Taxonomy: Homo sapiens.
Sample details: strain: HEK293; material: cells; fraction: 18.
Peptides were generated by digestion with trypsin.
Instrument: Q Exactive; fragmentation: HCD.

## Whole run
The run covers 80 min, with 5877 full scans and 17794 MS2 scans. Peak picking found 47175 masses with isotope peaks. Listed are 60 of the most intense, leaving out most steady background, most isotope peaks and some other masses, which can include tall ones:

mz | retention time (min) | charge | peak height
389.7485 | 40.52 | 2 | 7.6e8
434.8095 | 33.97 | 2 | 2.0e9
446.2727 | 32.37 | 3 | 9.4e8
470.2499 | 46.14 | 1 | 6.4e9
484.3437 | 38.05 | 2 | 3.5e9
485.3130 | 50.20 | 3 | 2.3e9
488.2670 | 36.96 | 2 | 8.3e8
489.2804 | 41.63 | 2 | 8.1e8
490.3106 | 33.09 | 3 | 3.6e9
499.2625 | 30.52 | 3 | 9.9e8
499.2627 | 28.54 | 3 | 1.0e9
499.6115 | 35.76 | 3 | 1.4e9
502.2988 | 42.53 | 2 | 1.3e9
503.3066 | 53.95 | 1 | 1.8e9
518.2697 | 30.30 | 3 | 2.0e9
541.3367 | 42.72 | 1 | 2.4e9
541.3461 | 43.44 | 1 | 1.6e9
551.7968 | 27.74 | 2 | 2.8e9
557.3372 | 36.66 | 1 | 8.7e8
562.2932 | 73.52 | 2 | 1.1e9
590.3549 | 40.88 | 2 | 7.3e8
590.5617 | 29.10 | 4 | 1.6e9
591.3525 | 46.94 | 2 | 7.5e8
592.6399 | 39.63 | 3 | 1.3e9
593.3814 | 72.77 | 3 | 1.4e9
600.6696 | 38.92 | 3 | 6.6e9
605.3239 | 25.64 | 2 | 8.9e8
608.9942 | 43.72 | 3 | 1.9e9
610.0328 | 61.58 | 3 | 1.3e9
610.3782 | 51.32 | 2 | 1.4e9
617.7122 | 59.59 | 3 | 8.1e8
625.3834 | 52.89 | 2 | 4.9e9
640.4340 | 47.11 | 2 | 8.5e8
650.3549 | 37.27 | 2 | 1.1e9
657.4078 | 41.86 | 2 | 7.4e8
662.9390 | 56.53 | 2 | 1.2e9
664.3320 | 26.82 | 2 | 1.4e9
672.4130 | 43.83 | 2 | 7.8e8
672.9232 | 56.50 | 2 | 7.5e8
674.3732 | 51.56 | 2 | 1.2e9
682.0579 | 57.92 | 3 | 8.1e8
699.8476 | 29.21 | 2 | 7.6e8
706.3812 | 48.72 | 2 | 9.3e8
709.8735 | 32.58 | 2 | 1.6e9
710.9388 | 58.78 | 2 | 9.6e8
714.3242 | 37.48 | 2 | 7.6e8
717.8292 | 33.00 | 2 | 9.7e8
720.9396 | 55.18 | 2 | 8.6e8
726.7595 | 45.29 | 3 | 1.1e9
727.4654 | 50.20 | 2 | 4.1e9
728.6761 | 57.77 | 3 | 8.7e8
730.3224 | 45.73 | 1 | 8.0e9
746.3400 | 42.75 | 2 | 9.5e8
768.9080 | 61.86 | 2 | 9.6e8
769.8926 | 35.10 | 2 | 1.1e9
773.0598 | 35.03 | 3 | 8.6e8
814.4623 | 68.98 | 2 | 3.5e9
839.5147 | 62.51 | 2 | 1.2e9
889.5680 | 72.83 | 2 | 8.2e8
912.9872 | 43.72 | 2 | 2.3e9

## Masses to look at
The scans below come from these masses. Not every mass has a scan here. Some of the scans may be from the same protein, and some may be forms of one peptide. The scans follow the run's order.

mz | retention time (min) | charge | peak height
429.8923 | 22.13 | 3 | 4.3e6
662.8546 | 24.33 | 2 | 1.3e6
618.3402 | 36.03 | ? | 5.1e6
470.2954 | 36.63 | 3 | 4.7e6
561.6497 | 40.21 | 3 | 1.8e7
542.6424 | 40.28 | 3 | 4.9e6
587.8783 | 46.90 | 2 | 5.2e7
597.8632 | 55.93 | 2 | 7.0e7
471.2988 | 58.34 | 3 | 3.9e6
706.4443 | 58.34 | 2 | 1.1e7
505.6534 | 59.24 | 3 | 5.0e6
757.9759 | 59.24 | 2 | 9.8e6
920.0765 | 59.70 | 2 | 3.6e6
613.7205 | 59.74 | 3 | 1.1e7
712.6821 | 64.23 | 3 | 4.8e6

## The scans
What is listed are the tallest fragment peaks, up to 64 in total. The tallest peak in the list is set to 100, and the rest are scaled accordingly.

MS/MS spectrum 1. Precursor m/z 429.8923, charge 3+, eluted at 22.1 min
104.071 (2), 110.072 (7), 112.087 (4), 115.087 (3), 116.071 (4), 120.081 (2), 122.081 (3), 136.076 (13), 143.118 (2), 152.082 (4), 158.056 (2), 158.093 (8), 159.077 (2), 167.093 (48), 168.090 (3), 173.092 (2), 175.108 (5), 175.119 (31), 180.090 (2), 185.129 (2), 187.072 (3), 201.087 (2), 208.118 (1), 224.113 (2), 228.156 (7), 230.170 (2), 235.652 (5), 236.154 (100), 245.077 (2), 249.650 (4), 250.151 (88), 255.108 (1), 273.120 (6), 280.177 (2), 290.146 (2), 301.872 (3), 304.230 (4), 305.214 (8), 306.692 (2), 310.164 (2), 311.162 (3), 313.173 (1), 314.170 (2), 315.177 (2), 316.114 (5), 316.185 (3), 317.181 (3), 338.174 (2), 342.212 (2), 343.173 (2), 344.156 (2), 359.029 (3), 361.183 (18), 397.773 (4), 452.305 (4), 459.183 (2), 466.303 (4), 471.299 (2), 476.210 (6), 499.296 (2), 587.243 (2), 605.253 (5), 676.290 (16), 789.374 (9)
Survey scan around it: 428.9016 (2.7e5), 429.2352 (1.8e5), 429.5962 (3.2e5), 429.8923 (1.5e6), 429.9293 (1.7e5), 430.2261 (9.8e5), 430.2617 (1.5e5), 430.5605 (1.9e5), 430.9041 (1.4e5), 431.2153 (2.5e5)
Ions assigned:
m/z 110.072: immonium H
m/z 112.087: immonium R-NH3
m/z 158.093: y1-NH3
m/z 159.077: internal DA-CO
m/z 173.092: internal AE-CO
m/z 175.119: y1
m/z 185.129: internal IA
m/z 187.072: internal DA
m/z 201.087: internal AE
m/z 245.077: internal ED
m/z 250.151: b1²⁺
m/z 273.120: y2-NH3
m/z 290.146: y2
m/z 305.214: intact tag
m/z 306.692: b2²⁺
m/z 314.170: internal IAE
m/z 316.114: internal AED
m/z 342.212: b3²⁺
m/z 343.173: y3-H2O
m/z 344.156: y3-NH3
m/z 361.183: y3
m/z 459.183: y4-NH3
m/z 471.299: a1
m/z 476.210: y4
m/z 499.296: b1
m/z 587.243: y5-H2O
m/z 605.253: y5
m/z 676.290: y6
m/z 789.374: y7
Interpretation: [+304.2071]-H[+57.0215]IAEDADR
Match confidence: 0.90
Protein: Tropomyosin alpha-1 chain (TPM1, P09493)

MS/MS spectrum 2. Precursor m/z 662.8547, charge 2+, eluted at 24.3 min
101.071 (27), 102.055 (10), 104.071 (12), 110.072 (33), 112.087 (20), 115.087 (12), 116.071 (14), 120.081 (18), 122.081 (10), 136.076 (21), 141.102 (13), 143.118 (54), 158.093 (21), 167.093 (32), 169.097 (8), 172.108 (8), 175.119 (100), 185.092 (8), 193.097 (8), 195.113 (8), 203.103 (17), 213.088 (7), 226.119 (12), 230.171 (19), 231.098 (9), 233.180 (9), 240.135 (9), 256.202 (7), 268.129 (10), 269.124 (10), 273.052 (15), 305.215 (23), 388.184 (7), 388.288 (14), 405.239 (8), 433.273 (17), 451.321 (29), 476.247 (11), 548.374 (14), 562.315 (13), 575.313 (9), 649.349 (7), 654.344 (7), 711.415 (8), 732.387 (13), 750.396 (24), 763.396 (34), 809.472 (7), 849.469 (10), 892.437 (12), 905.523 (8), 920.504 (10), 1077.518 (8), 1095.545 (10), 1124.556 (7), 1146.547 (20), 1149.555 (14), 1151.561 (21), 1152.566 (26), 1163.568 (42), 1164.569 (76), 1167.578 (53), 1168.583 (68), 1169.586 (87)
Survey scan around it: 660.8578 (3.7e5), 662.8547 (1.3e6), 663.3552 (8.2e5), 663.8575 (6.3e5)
Ions assigned:
m/z 101.071: immonium Q
m/z 102.055: immonium E
m/z 112.087: immonium R-NH3
m/z 158.093: y1-NH3
m/z 175.119: y1
m/z 305.215: intact tag
m/z 388.184: y3-NH3
m/z 433.273: b1
m/z 476.247: y4
m/z 562.315: b2
m/z 575.313: y5
m/z 649.349: b3
m/z 654.344: prec-NH3²⁺
m/z 732.387: b4-H2O
m/z 750.396: b4
m/z 763.396: y7
m/z 849.469: b5
m/z 892.437: y8
m/z 920.504: b6
Interpretation: [+304.2071]-QESTVATER
Match confidence: 0.99
Protein: Pinin (PNN, Q9H307)

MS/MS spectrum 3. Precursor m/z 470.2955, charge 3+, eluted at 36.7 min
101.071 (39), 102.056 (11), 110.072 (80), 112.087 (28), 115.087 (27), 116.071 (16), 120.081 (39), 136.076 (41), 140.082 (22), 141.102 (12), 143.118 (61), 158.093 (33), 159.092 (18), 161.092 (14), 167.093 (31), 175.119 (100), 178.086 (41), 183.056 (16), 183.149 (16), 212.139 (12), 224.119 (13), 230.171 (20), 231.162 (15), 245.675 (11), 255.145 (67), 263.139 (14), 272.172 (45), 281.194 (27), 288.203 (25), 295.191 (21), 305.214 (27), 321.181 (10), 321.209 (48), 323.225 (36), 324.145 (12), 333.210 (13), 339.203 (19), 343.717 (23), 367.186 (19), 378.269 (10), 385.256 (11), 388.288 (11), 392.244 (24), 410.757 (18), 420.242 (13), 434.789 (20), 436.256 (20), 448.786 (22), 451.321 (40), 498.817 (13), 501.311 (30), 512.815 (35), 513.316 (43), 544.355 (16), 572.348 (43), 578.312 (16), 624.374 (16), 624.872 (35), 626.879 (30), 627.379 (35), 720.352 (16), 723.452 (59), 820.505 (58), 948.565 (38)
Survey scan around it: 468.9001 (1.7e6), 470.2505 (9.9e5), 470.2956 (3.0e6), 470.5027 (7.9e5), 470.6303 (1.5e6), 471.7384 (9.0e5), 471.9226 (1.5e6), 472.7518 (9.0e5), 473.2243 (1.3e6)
Ions assigned:
m/z 101.071: immonium Q
m/z 112.087: immonium R-NH3
m/z 158.093: y1-NH3
m/z 175.119: y1
m/z 231.162: b1²⁺
m/z 255.145: y2-NH3
m/z 272.172: y2
m/z 295.191: b3²⁺
m/z 305.214: intact tag
m/z 339.203: internal PLQ
m/z 343.717: b4²⁺
m/z 385.256: y3
m/z 392.244: b5²⁺
m/z 410.757: y7²⁺
m/z 436.256: internal PPLQ
m/z 448.786: b6²⁺
m/z 501.311: b2-NH3
m/z 512.815: b7²⁺
m/z 513.316: y4
m/z 572.348: b3-NH3
m/z 723.452: y6
m/z 820.505: y7
m/z 948.565: y9
Interpretation: [+304.2071]-RGAPPLQLPR
Match confidence: 0.99
Protein: Forkhead box protein K2 (FOXK2, Q01167)

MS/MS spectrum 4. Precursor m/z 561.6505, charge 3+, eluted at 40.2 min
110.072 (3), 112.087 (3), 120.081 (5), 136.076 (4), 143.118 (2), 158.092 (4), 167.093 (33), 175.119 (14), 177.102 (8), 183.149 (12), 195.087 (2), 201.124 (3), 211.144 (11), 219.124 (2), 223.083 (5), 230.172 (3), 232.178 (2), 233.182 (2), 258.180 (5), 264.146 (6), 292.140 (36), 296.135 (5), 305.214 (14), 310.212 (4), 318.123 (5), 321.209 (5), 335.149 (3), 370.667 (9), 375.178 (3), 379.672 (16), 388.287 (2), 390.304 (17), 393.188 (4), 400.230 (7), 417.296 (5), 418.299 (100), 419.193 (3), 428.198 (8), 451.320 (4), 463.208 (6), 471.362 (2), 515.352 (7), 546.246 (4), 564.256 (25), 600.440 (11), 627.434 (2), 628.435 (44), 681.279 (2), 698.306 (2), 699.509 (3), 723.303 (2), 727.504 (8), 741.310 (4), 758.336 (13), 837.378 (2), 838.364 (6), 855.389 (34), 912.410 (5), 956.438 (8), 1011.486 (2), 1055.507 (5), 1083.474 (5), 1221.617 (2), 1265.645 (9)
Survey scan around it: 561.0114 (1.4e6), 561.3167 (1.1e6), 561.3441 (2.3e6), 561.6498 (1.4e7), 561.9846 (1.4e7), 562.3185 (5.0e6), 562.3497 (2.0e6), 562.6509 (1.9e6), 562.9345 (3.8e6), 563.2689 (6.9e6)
Ions assigned:
m/z 110.072: immonium H
m/z 112.087: immonium R-NH3
m/z 158.092: y1-NH3
m/z 175.119: y1
m/z 183.149: internal PL-CO
m/z 201.124: internal VT
m/z 211.144: internal PL
m/z 264.146: internal PH[+57.0215]-CO
m/z 292.140: internal PH[+57.0215]
m/z 296.135: internal H[+57.0215]T
m/z 305.214: intact tag
m/z 310.212: internal PLV
m/z 318.123: y2-NH3
m/z 335.149: y2
m/z 370.667: y5-H2O²⁺
m/z 375.178: internal TPH[+57.0215]-H2O
m/z 379.672: y5²⁺
m/z 390.304: a1
m/z 393.188: internal TPH[+57.0215]
m/z 418.299: b1
m/z 419.193: y6-H2O²⁺
m/z 428.198: y6²⁺
m/z 463.208: y3
m/z 515.352: b2
m/z 546.246: y4-H2O
m/z 564.256: y4
m/z 600.440: a3
m/z 628.435: b3
m/z 681.279: internal PH[+57.0215]TQC[+57.0215]
m/z 699.509: a4
m/z 727.504: b4
m/z 741.310: y5-NH3
m/z 758.336: y5
m/z 837.378: y6-H2O
m/z 838.364: y6-NH3
m/z 855.389: y6
m/z 956.438: y7
m/z 1055.507: y8
m/z 1265.645: y10
Interpretation: [+304.2071]-LPLVTPH[+57.0215]TQC[+57.0215]R
Match confidence: 0.90
Protein: 26S proteasome regulatory subunit 4 (PSMC1, P62191)

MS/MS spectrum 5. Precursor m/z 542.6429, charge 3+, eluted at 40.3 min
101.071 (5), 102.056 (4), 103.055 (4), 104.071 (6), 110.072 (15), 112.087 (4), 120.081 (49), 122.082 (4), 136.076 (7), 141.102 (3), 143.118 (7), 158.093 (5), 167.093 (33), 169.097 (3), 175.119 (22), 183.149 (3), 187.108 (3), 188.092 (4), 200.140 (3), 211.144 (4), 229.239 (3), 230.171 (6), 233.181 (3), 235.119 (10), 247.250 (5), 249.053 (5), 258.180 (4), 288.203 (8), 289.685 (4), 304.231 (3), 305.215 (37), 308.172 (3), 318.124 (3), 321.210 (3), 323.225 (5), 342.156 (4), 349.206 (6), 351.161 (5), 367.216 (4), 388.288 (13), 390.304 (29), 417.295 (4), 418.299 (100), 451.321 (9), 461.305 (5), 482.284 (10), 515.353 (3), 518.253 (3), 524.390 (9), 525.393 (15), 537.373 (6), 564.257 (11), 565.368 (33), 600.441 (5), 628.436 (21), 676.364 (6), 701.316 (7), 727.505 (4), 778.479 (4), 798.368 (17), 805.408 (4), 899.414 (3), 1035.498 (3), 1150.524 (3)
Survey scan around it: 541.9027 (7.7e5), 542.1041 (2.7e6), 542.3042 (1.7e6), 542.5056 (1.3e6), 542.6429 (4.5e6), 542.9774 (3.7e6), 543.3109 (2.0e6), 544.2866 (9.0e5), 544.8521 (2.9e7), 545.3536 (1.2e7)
Against scan 4, this peptide measures about 57.02 Da lighter. Recurring here: that scan's b1, b2, b3, b4, y1 and y4. Shifted by that mass, divided by the ion's charge: that scan's y5 to 701.316, y5²⁺ to 351.161, y6 to 798.368, y7 to 899.414.
Ions assigned:
m/z 101.071: immonium Q
m/z 110.072: immonium H
m/z 112.087: immonium R-NH3
m/z 158.093: y1-NH3
m/z 175.119: y1
m/z 305.215: intact tag
m/z 318.124: y2-NH3
m/z 342.156: y5-H2O²⁺
m/z 351.161: y5²⁺
m/z 390.304: a1
m/z 418.299: b1
m/z 515.353: b2
m/z 564.257: y4
m/z 600.441: a3
m/z 628.436: b3
m/z 701.316: y5
m/z 727.505: b4
m/z 798.368: y6
m/z 899.414: y7
Interpretation: [+304.2071]-LPLVTPHTQC[+57.0215]R
Match confidence: 0.99
Protein: 26S proteasome regulatory subunit 4 (PSMC1, P62191)

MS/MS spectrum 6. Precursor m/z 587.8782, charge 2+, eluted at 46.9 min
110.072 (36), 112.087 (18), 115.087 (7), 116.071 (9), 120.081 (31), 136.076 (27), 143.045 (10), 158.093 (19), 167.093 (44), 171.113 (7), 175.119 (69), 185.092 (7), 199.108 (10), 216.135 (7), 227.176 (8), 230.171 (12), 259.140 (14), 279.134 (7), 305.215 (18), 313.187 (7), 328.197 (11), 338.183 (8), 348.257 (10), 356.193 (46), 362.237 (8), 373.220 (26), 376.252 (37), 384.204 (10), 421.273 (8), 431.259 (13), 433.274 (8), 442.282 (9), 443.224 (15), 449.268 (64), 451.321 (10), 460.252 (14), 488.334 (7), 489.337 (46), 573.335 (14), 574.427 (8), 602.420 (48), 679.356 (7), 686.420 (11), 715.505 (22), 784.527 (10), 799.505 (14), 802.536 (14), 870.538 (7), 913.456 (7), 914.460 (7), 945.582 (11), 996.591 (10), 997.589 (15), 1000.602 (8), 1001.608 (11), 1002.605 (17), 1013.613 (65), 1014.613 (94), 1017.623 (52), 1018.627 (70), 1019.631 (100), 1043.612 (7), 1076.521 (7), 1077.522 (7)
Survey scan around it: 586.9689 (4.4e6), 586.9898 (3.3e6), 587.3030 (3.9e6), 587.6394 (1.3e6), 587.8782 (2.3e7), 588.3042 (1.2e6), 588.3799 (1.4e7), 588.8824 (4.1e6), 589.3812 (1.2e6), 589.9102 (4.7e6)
Ions assigned:
m/z 112.087: immonium R-NH3
m/z 158.093: y1-NH3
m/z 175.119: y1
m/z 259.140: y2-NH3
m/z 305.215: intact tag
m/z 348.257: a1
m/z 356.193: y3-NH3
m/z 373.220: y3
m/z 376.252: b1
m/z 443.224: y4-NH3
m/z 460.252: y4
m/z 489.337: b2
m/z 573.335: y5
m/z 574.427: a3
m/z 602.420: b3
m/z 686.420: y6
m/z 715.505: b4
m/z 784.527: b5-H2O
m/z 799.505: y7
m/z 802.536: b5
Interpretation: [+304.2071]-ALIISPTR
Match confidence: 0.50
Alternative assignments: [+304.2071]-ALILSPTR [0.50]
I/L variants: identical fragment masses.
Protein: Probable ATP-dependent RNA helicase DDX52 (DDX52, Q9Y2R4) (or a close relative)

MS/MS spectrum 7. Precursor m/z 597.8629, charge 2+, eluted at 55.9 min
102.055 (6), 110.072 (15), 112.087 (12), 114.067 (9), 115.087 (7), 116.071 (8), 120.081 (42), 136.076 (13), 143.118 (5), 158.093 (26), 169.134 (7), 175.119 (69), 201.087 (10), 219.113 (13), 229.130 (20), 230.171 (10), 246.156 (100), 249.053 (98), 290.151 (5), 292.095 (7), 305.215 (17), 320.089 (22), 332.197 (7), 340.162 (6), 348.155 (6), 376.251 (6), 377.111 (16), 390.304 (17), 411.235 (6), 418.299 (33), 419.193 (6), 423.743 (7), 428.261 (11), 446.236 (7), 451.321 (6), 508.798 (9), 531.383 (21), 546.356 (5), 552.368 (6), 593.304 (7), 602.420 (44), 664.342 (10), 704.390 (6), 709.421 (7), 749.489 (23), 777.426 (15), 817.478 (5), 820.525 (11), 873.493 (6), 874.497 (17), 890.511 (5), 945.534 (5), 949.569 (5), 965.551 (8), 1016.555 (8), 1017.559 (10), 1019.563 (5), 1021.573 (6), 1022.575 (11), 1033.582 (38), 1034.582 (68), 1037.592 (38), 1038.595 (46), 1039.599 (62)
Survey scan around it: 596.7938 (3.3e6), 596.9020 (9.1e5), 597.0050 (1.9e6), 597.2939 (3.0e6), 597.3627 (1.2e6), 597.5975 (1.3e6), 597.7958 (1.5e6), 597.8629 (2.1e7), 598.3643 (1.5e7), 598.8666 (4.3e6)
Ions assigned:
m/z 102.055: immonium E
m/z 112.087: immonium R-NH3
m/z 120.081: immonium F
m/z 158.093: y1-NH3
m/z 175.119: y1
m/z 229.130: y2-NH3
m/z 246.156: y2
m/z 290.151: internal AFA
m/z 305.215: intact tag
m/z 332.197: internal LAF
m/z 348.155: internal FAE
m/z 390.304: a1
m/z 418.299: b1
m/z 419.193: internal AFAE
m/z 446.236: y4
m/z 531.383: b2
m/z 593.304: y5
m/z 602.420: b3
m/z 664.342: y6
m/z 749.489: b4
m/z 777.426: y7
m/z 820.525: b5
m/z 949.569: b6
Interpretation: [+304.2071]-LLAFAEAR
Match confidence: 0.99
Protein: Probable N-acetyltransferase 14 (NAT14, Q8WUY8) (or a close relative)

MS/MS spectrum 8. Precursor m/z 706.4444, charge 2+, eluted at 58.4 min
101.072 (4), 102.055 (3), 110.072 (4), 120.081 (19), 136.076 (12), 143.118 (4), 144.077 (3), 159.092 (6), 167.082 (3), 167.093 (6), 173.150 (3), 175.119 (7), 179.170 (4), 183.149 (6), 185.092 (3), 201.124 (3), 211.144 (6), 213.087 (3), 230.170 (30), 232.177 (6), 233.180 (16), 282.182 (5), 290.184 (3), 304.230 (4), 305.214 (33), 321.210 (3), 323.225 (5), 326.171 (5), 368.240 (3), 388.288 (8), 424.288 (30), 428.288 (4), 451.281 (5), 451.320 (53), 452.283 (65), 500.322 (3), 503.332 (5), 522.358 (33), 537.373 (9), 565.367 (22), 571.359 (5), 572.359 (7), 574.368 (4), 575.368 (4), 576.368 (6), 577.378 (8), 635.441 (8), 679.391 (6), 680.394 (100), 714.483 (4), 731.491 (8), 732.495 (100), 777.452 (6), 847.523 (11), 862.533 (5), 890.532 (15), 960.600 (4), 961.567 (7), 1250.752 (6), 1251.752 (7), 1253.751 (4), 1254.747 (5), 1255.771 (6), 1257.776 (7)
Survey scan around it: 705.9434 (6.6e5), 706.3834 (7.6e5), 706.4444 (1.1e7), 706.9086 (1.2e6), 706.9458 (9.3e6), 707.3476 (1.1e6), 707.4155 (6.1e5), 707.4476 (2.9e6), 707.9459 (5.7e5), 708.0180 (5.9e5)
Ions assigned:
m/z 120.081: immonium F
m/z 183.149: internal PL-CO
m/z 185.092: internal DP-CO
m/z 211.144: internal PL
m/z 213.087: internal DP
m/z 282.182: internal PLA
m/z 305.214: intact tag
m/z 326.171: internal IDP
m/z 424.288: a1
m/z 451.320: y1
m/z 452.283: b1
m/z 522.358: y2
m/z 537.373: a2
m/z 565.367: b2
m/z 635.441: y3
m/z 680.394: b3
m/z 714.483: y4-H2O
m/z 732.495: y4
m/z 777.452: b4
m/z 847.523: y5
m/z 862.533: a5
m/z 890.532: b5
m/z 960.600: y6
m/z 961.567: b6
Interpretation: [+304.2071]-FIDPLAK[+304.2071]
Match confidence: 0.99
Protein: DNA replication licensing factor MCM4 (MCM4, P33991)

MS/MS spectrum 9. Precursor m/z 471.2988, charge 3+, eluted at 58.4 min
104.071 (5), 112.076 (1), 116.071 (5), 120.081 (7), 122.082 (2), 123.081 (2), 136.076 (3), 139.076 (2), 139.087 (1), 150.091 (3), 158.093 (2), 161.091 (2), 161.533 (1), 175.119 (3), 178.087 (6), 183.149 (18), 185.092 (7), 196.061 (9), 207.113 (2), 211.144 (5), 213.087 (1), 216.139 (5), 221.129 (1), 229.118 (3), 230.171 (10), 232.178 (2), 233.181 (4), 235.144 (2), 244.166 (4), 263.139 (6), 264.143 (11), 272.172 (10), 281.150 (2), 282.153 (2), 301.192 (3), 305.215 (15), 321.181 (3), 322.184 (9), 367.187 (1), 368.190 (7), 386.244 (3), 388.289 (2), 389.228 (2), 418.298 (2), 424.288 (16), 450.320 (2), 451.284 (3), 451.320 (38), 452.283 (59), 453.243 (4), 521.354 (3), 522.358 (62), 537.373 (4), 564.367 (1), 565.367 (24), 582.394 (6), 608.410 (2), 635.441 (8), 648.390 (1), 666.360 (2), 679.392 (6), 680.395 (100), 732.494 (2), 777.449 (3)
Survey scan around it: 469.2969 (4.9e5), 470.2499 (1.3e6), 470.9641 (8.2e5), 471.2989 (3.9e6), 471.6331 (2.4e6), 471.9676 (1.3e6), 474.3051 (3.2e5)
The same neutral mass as scan 8, at another charge and at about the same time. Shared peaks include scan 8's b1, b2, b3, b4, y1, y2, y3 and y4.
Ions assigned:
m/z 120.081: immonium F
m/z 183.149: internal PL-CO
m/z 185.092: internal DP-CO
m/z 211.144: internal PL
m/z 213.087: internal DP
m/z 229.118: internal ID
m/z 305.215: intact tag
m/z 424.288: a1
m/z 451.320: y1
m/z 452.283: b1
m/z 522.358: y2
m/z 537.373: a2
m/z 565.367: b2
m/z 635.441: y3
m/z 680.395: b3
m/z 732.494: y4
m/z 777.449: b4
Interpretation: [+304.2071]-FIDPLAK[+304.2071]
Match confidence: 0.99
Protein: DNA replication licensing factor MCM4 (MCM4, P33991)

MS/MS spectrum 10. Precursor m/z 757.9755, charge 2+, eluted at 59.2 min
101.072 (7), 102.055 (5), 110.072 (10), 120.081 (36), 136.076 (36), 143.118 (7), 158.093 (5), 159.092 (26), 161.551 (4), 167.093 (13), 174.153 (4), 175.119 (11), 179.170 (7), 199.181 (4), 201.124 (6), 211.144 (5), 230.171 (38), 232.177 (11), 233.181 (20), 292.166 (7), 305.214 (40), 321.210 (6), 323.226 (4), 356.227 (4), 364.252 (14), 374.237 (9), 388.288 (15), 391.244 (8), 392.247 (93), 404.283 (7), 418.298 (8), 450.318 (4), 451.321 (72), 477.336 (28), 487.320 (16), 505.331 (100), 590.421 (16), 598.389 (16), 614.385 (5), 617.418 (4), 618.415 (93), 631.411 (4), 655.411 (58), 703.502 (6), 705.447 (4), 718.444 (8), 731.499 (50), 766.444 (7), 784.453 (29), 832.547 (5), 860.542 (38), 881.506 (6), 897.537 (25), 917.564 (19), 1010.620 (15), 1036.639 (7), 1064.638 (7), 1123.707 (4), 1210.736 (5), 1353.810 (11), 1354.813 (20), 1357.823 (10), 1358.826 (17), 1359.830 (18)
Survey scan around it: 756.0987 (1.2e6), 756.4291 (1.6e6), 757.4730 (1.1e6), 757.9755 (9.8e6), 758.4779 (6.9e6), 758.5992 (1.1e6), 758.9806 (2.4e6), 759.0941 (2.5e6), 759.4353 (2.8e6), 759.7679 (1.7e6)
Ions assigned:
m/z 102.055: immonium E
m/z 120.081: immonium F
m/z 305.214: intact tag
m/z 364.252: a1
m/z 392.247: b1
m/z 451.321: y1
m/z 477.336: a2
m/z 487.320: b2-H2O
m/z 505.331: b2
m/z 590.421: a3
m/z 598.389: y2
m/z 618.415: b3
m/z 655.411: y3
m/z 703.502: a4
m/z 731.499: b4
m/z 766.444: y4-H2O
m/z 784.453: y4
m/z 832.547: a5
m/z 860.542: b5
m/z 897.537: y5
m/z 917.564: b6
m/z 1010.620: y6
m/z 1036.639: a7
m/z 1064.638: b7
m/z 1123.707: y7
Interpretation: [+304.2071]-SIILEGFK[+304.2071]
Match confidence: 0.99
Protein: Structural maintenance of chromosomes protein 2 (SMC2, O95347)

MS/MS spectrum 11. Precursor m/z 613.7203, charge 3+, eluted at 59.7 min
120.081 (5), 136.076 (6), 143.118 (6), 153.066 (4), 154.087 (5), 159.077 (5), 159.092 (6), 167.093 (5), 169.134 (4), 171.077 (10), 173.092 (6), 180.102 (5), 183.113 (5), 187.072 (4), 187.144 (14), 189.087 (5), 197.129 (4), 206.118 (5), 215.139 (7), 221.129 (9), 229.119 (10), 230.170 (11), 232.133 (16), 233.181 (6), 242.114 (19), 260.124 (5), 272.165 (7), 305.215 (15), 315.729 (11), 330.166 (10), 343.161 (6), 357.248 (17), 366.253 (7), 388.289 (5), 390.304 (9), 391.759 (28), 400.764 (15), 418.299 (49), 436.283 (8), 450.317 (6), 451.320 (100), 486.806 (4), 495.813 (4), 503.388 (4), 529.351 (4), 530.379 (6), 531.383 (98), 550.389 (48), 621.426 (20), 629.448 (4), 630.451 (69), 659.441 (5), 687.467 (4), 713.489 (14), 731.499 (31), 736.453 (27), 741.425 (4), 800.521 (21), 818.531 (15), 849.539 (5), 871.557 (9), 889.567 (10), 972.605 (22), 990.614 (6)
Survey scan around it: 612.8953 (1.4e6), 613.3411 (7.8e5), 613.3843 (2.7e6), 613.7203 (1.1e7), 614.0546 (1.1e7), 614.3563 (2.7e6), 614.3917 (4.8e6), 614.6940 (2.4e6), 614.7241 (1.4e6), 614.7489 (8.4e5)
Ions assigned:
m/z 159.077: internal SA
m/z 171.077: internal TS-H2O
m/z 173.092: internal AT
m/z 187.072: internal DA
m/z 187.144: internal TL-CO
m/z 189.087: internal TS
m/z 197.129: internal TL-H2O
m/z 215.139: internal TL
m/z 229.119: internal LD
m/z 242.114: internal TSA-H2O
m/z 260.124: internal TSA
m/z 305.215: intact tag
m/z 330.166: internal TLD
m/z 390.304: a1
m/z 418.299: b1
m/z 451.320: y1
m/z 503.388: a2
m/z 531.383: b2
m/z 550.389: y2
m/z 621.426: y3
m/z 630.451: b3
m/z 713.489: b4-H2O
m/z 731.499: b4
m/z 736.453: y4
m/z 800.521: b5-H2O
m/z 818.531: b5
m/z 849.539: y5
m/z 871.557: b6-H2O
m/z 889.567: b6
m/z 972.605: b7-H2O
m/z 990.614: b7
Interpretation: [+304.2071]-LIVTSATLDAVK[+304.2071]
Match confidence: 0.99
Protein: ATP-dependent RNA helicase DHX8 (DHX8, Q14562)

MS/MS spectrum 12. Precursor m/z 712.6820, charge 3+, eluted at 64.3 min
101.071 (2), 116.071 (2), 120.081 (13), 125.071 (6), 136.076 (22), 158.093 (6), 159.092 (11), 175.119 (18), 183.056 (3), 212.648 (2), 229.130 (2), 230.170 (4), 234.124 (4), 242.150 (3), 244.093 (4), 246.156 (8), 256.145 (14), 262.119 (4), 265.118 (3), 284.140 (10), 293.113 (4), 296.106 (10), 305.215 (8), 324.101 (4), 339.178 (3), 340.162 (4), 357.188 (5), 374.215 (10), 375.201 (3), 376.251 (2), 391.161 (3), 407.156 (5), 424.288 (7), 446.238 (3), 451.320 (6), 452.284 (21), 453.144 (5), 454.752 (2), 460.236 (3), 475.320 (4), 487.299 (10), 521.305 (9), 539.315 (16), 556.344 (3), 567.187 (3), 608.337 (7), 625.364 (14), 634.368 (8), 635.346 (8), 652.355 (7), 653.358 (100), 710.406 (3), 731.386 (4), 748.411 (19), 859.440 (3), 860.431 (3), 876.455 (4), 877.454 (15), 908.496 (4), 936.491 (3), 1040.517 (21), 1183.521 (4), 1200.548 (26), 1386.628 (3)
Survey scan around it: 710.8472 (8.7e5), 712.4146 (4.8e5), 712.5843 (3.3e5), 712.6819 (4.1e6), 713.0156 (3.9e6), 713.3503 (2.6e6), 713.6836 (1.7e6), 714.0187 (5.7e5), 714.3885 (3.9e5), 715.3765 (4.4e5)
Ions assigned:
m/z 101.071: immonium Q
m/z 120.081: immonium F
m/z 136.076: immonium Y
m/z 158.093: y1-NH3
m/z 159.092: immonium W
m/z 175.119: y1
m/z 229.130: y2-NH3
m/z 234.124: internal NF-CO
m/z 242.150: internal IQ
m/z 244.093: internal EN
m/z 246.156: y2
m/z 256.145: internal PW-CO
m/z 262.119: internal NF
m/z 265.118: internal YE-CO
m/z 284.140: internal PW
m/z 293.113: internal YE
m/z 296.106: internal C[+57.0215]Y-CO
m/z 305.215: intact tag
m/z 324.101: internal C[+57.0215]Y
m/z 357.188: y3-NH3
m/z 374.215: y3
m/z 375.201: internal NFI
m/z 391.161: internal ENF
m/z 407.156: internal YEN
m/z 424.288: a1
m/z 452.284: b1
m/z 453.144: internal C[+57.0215]YE
m/z 487.299: y4
m/z 521.305: b2-H2O
m/z 539.315: b2
m/z 567.187: internal C[+57.0215]YEN
m/z 625.364: a3
m/z 634.368: y5
m/z 635.346: b3-H2O
m/z 653.358: b3
m/z 731.386: y6-NH3
m/z 748.411: y6
m/z 859.440: y7-H2O
m/z 860.431: y7-NH3
m/z 877.454: y7
m/z 908.496: a5
m/z 936.491: b5
m/z 1040.517: y8
m/z 1183.521: y9-NH3
m/z 1200.548: y9
m/z 1386.628: y10
Interpretation: [+304.2071]-FSNPWC[+57.0215]YENFIQAR
Match confidence: 0.99
Protein: ATP-dependent RNA helicase DHX8 (DHX8, Q14562)

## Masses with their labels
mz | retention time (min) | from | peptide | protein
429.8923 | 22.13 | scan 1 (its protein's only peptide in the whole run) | [+304.2071]-H[+57.0215]IAEDADR | TPM1 (rests on one peptide)
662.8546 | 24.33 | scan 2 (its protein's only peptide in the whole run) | [+304.2071]-QESTVATER | PNN (rests on one peptide)
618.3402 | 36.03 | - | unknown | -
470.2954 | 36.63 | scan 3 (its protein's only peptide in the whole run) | [+304.2071]-RGAPPLQLPR | FOXK2 (rests on one peptide)
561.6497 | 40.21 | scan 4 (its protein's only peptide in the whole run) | [+304.2071]-LPLVTPH[+57.0215]TQC[+57.0215]R | PSMC1 (rests on one peptide)
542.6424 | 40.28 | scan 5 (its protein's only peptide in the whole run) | [+304.2071]-LPLVTPHTQC[+57.0215]R | PSMC1 (rests on one peptide)
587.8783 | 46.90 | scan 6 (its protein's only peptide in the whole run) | [+304.2071]-ALIISPTR (I or L uncertain) | DDX52 (or a close relative) (rests on one peptide)
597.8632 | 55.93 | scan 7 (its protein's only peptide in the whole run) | [+304.2071]-LLAFAEAR | NAT14 (or a close relative) (rests on one peptide)
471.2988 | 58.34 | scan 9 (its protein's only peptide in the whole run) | [+304.2071]-FIDPLAK[+304.2071] | MCM4 (rests on one peptide)
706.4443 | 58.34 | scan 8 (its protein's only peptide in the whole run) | [+304.2071]-FIDPLAK[+304.2071] | MCM4 (rests on one peptide)
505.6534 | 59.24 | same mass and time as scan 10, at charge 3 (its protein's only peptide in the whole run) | [+304.2071]-SIILEGFK[+304.2071] | SMC2 (rests on one peptide)
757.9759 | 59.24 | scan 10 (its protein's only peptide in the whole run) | [+304.2071]-SIILEGFK[+304.2071] | SMC2 (rests on one peptide)
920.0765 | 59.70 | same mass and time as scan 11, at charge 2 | [+304.2071]-LIVTSATLDAVK[+304.2071] | DHX8
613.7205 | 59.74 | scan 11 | [+304.2071]-LIVTSATLDAVK[+304.2071] | DHX8
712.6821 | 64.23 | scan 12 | [+304.2071]-FSNPWC[+57.0215]YENFIQAR | DHX8

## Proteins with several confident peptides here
- Scans 11 and 12: 2 peptides of ATP-dependent RNA helicase DHX8 (DHX8, Q14562). These scans cover residues 713-724 and 1057-1070 of its 1220 residues.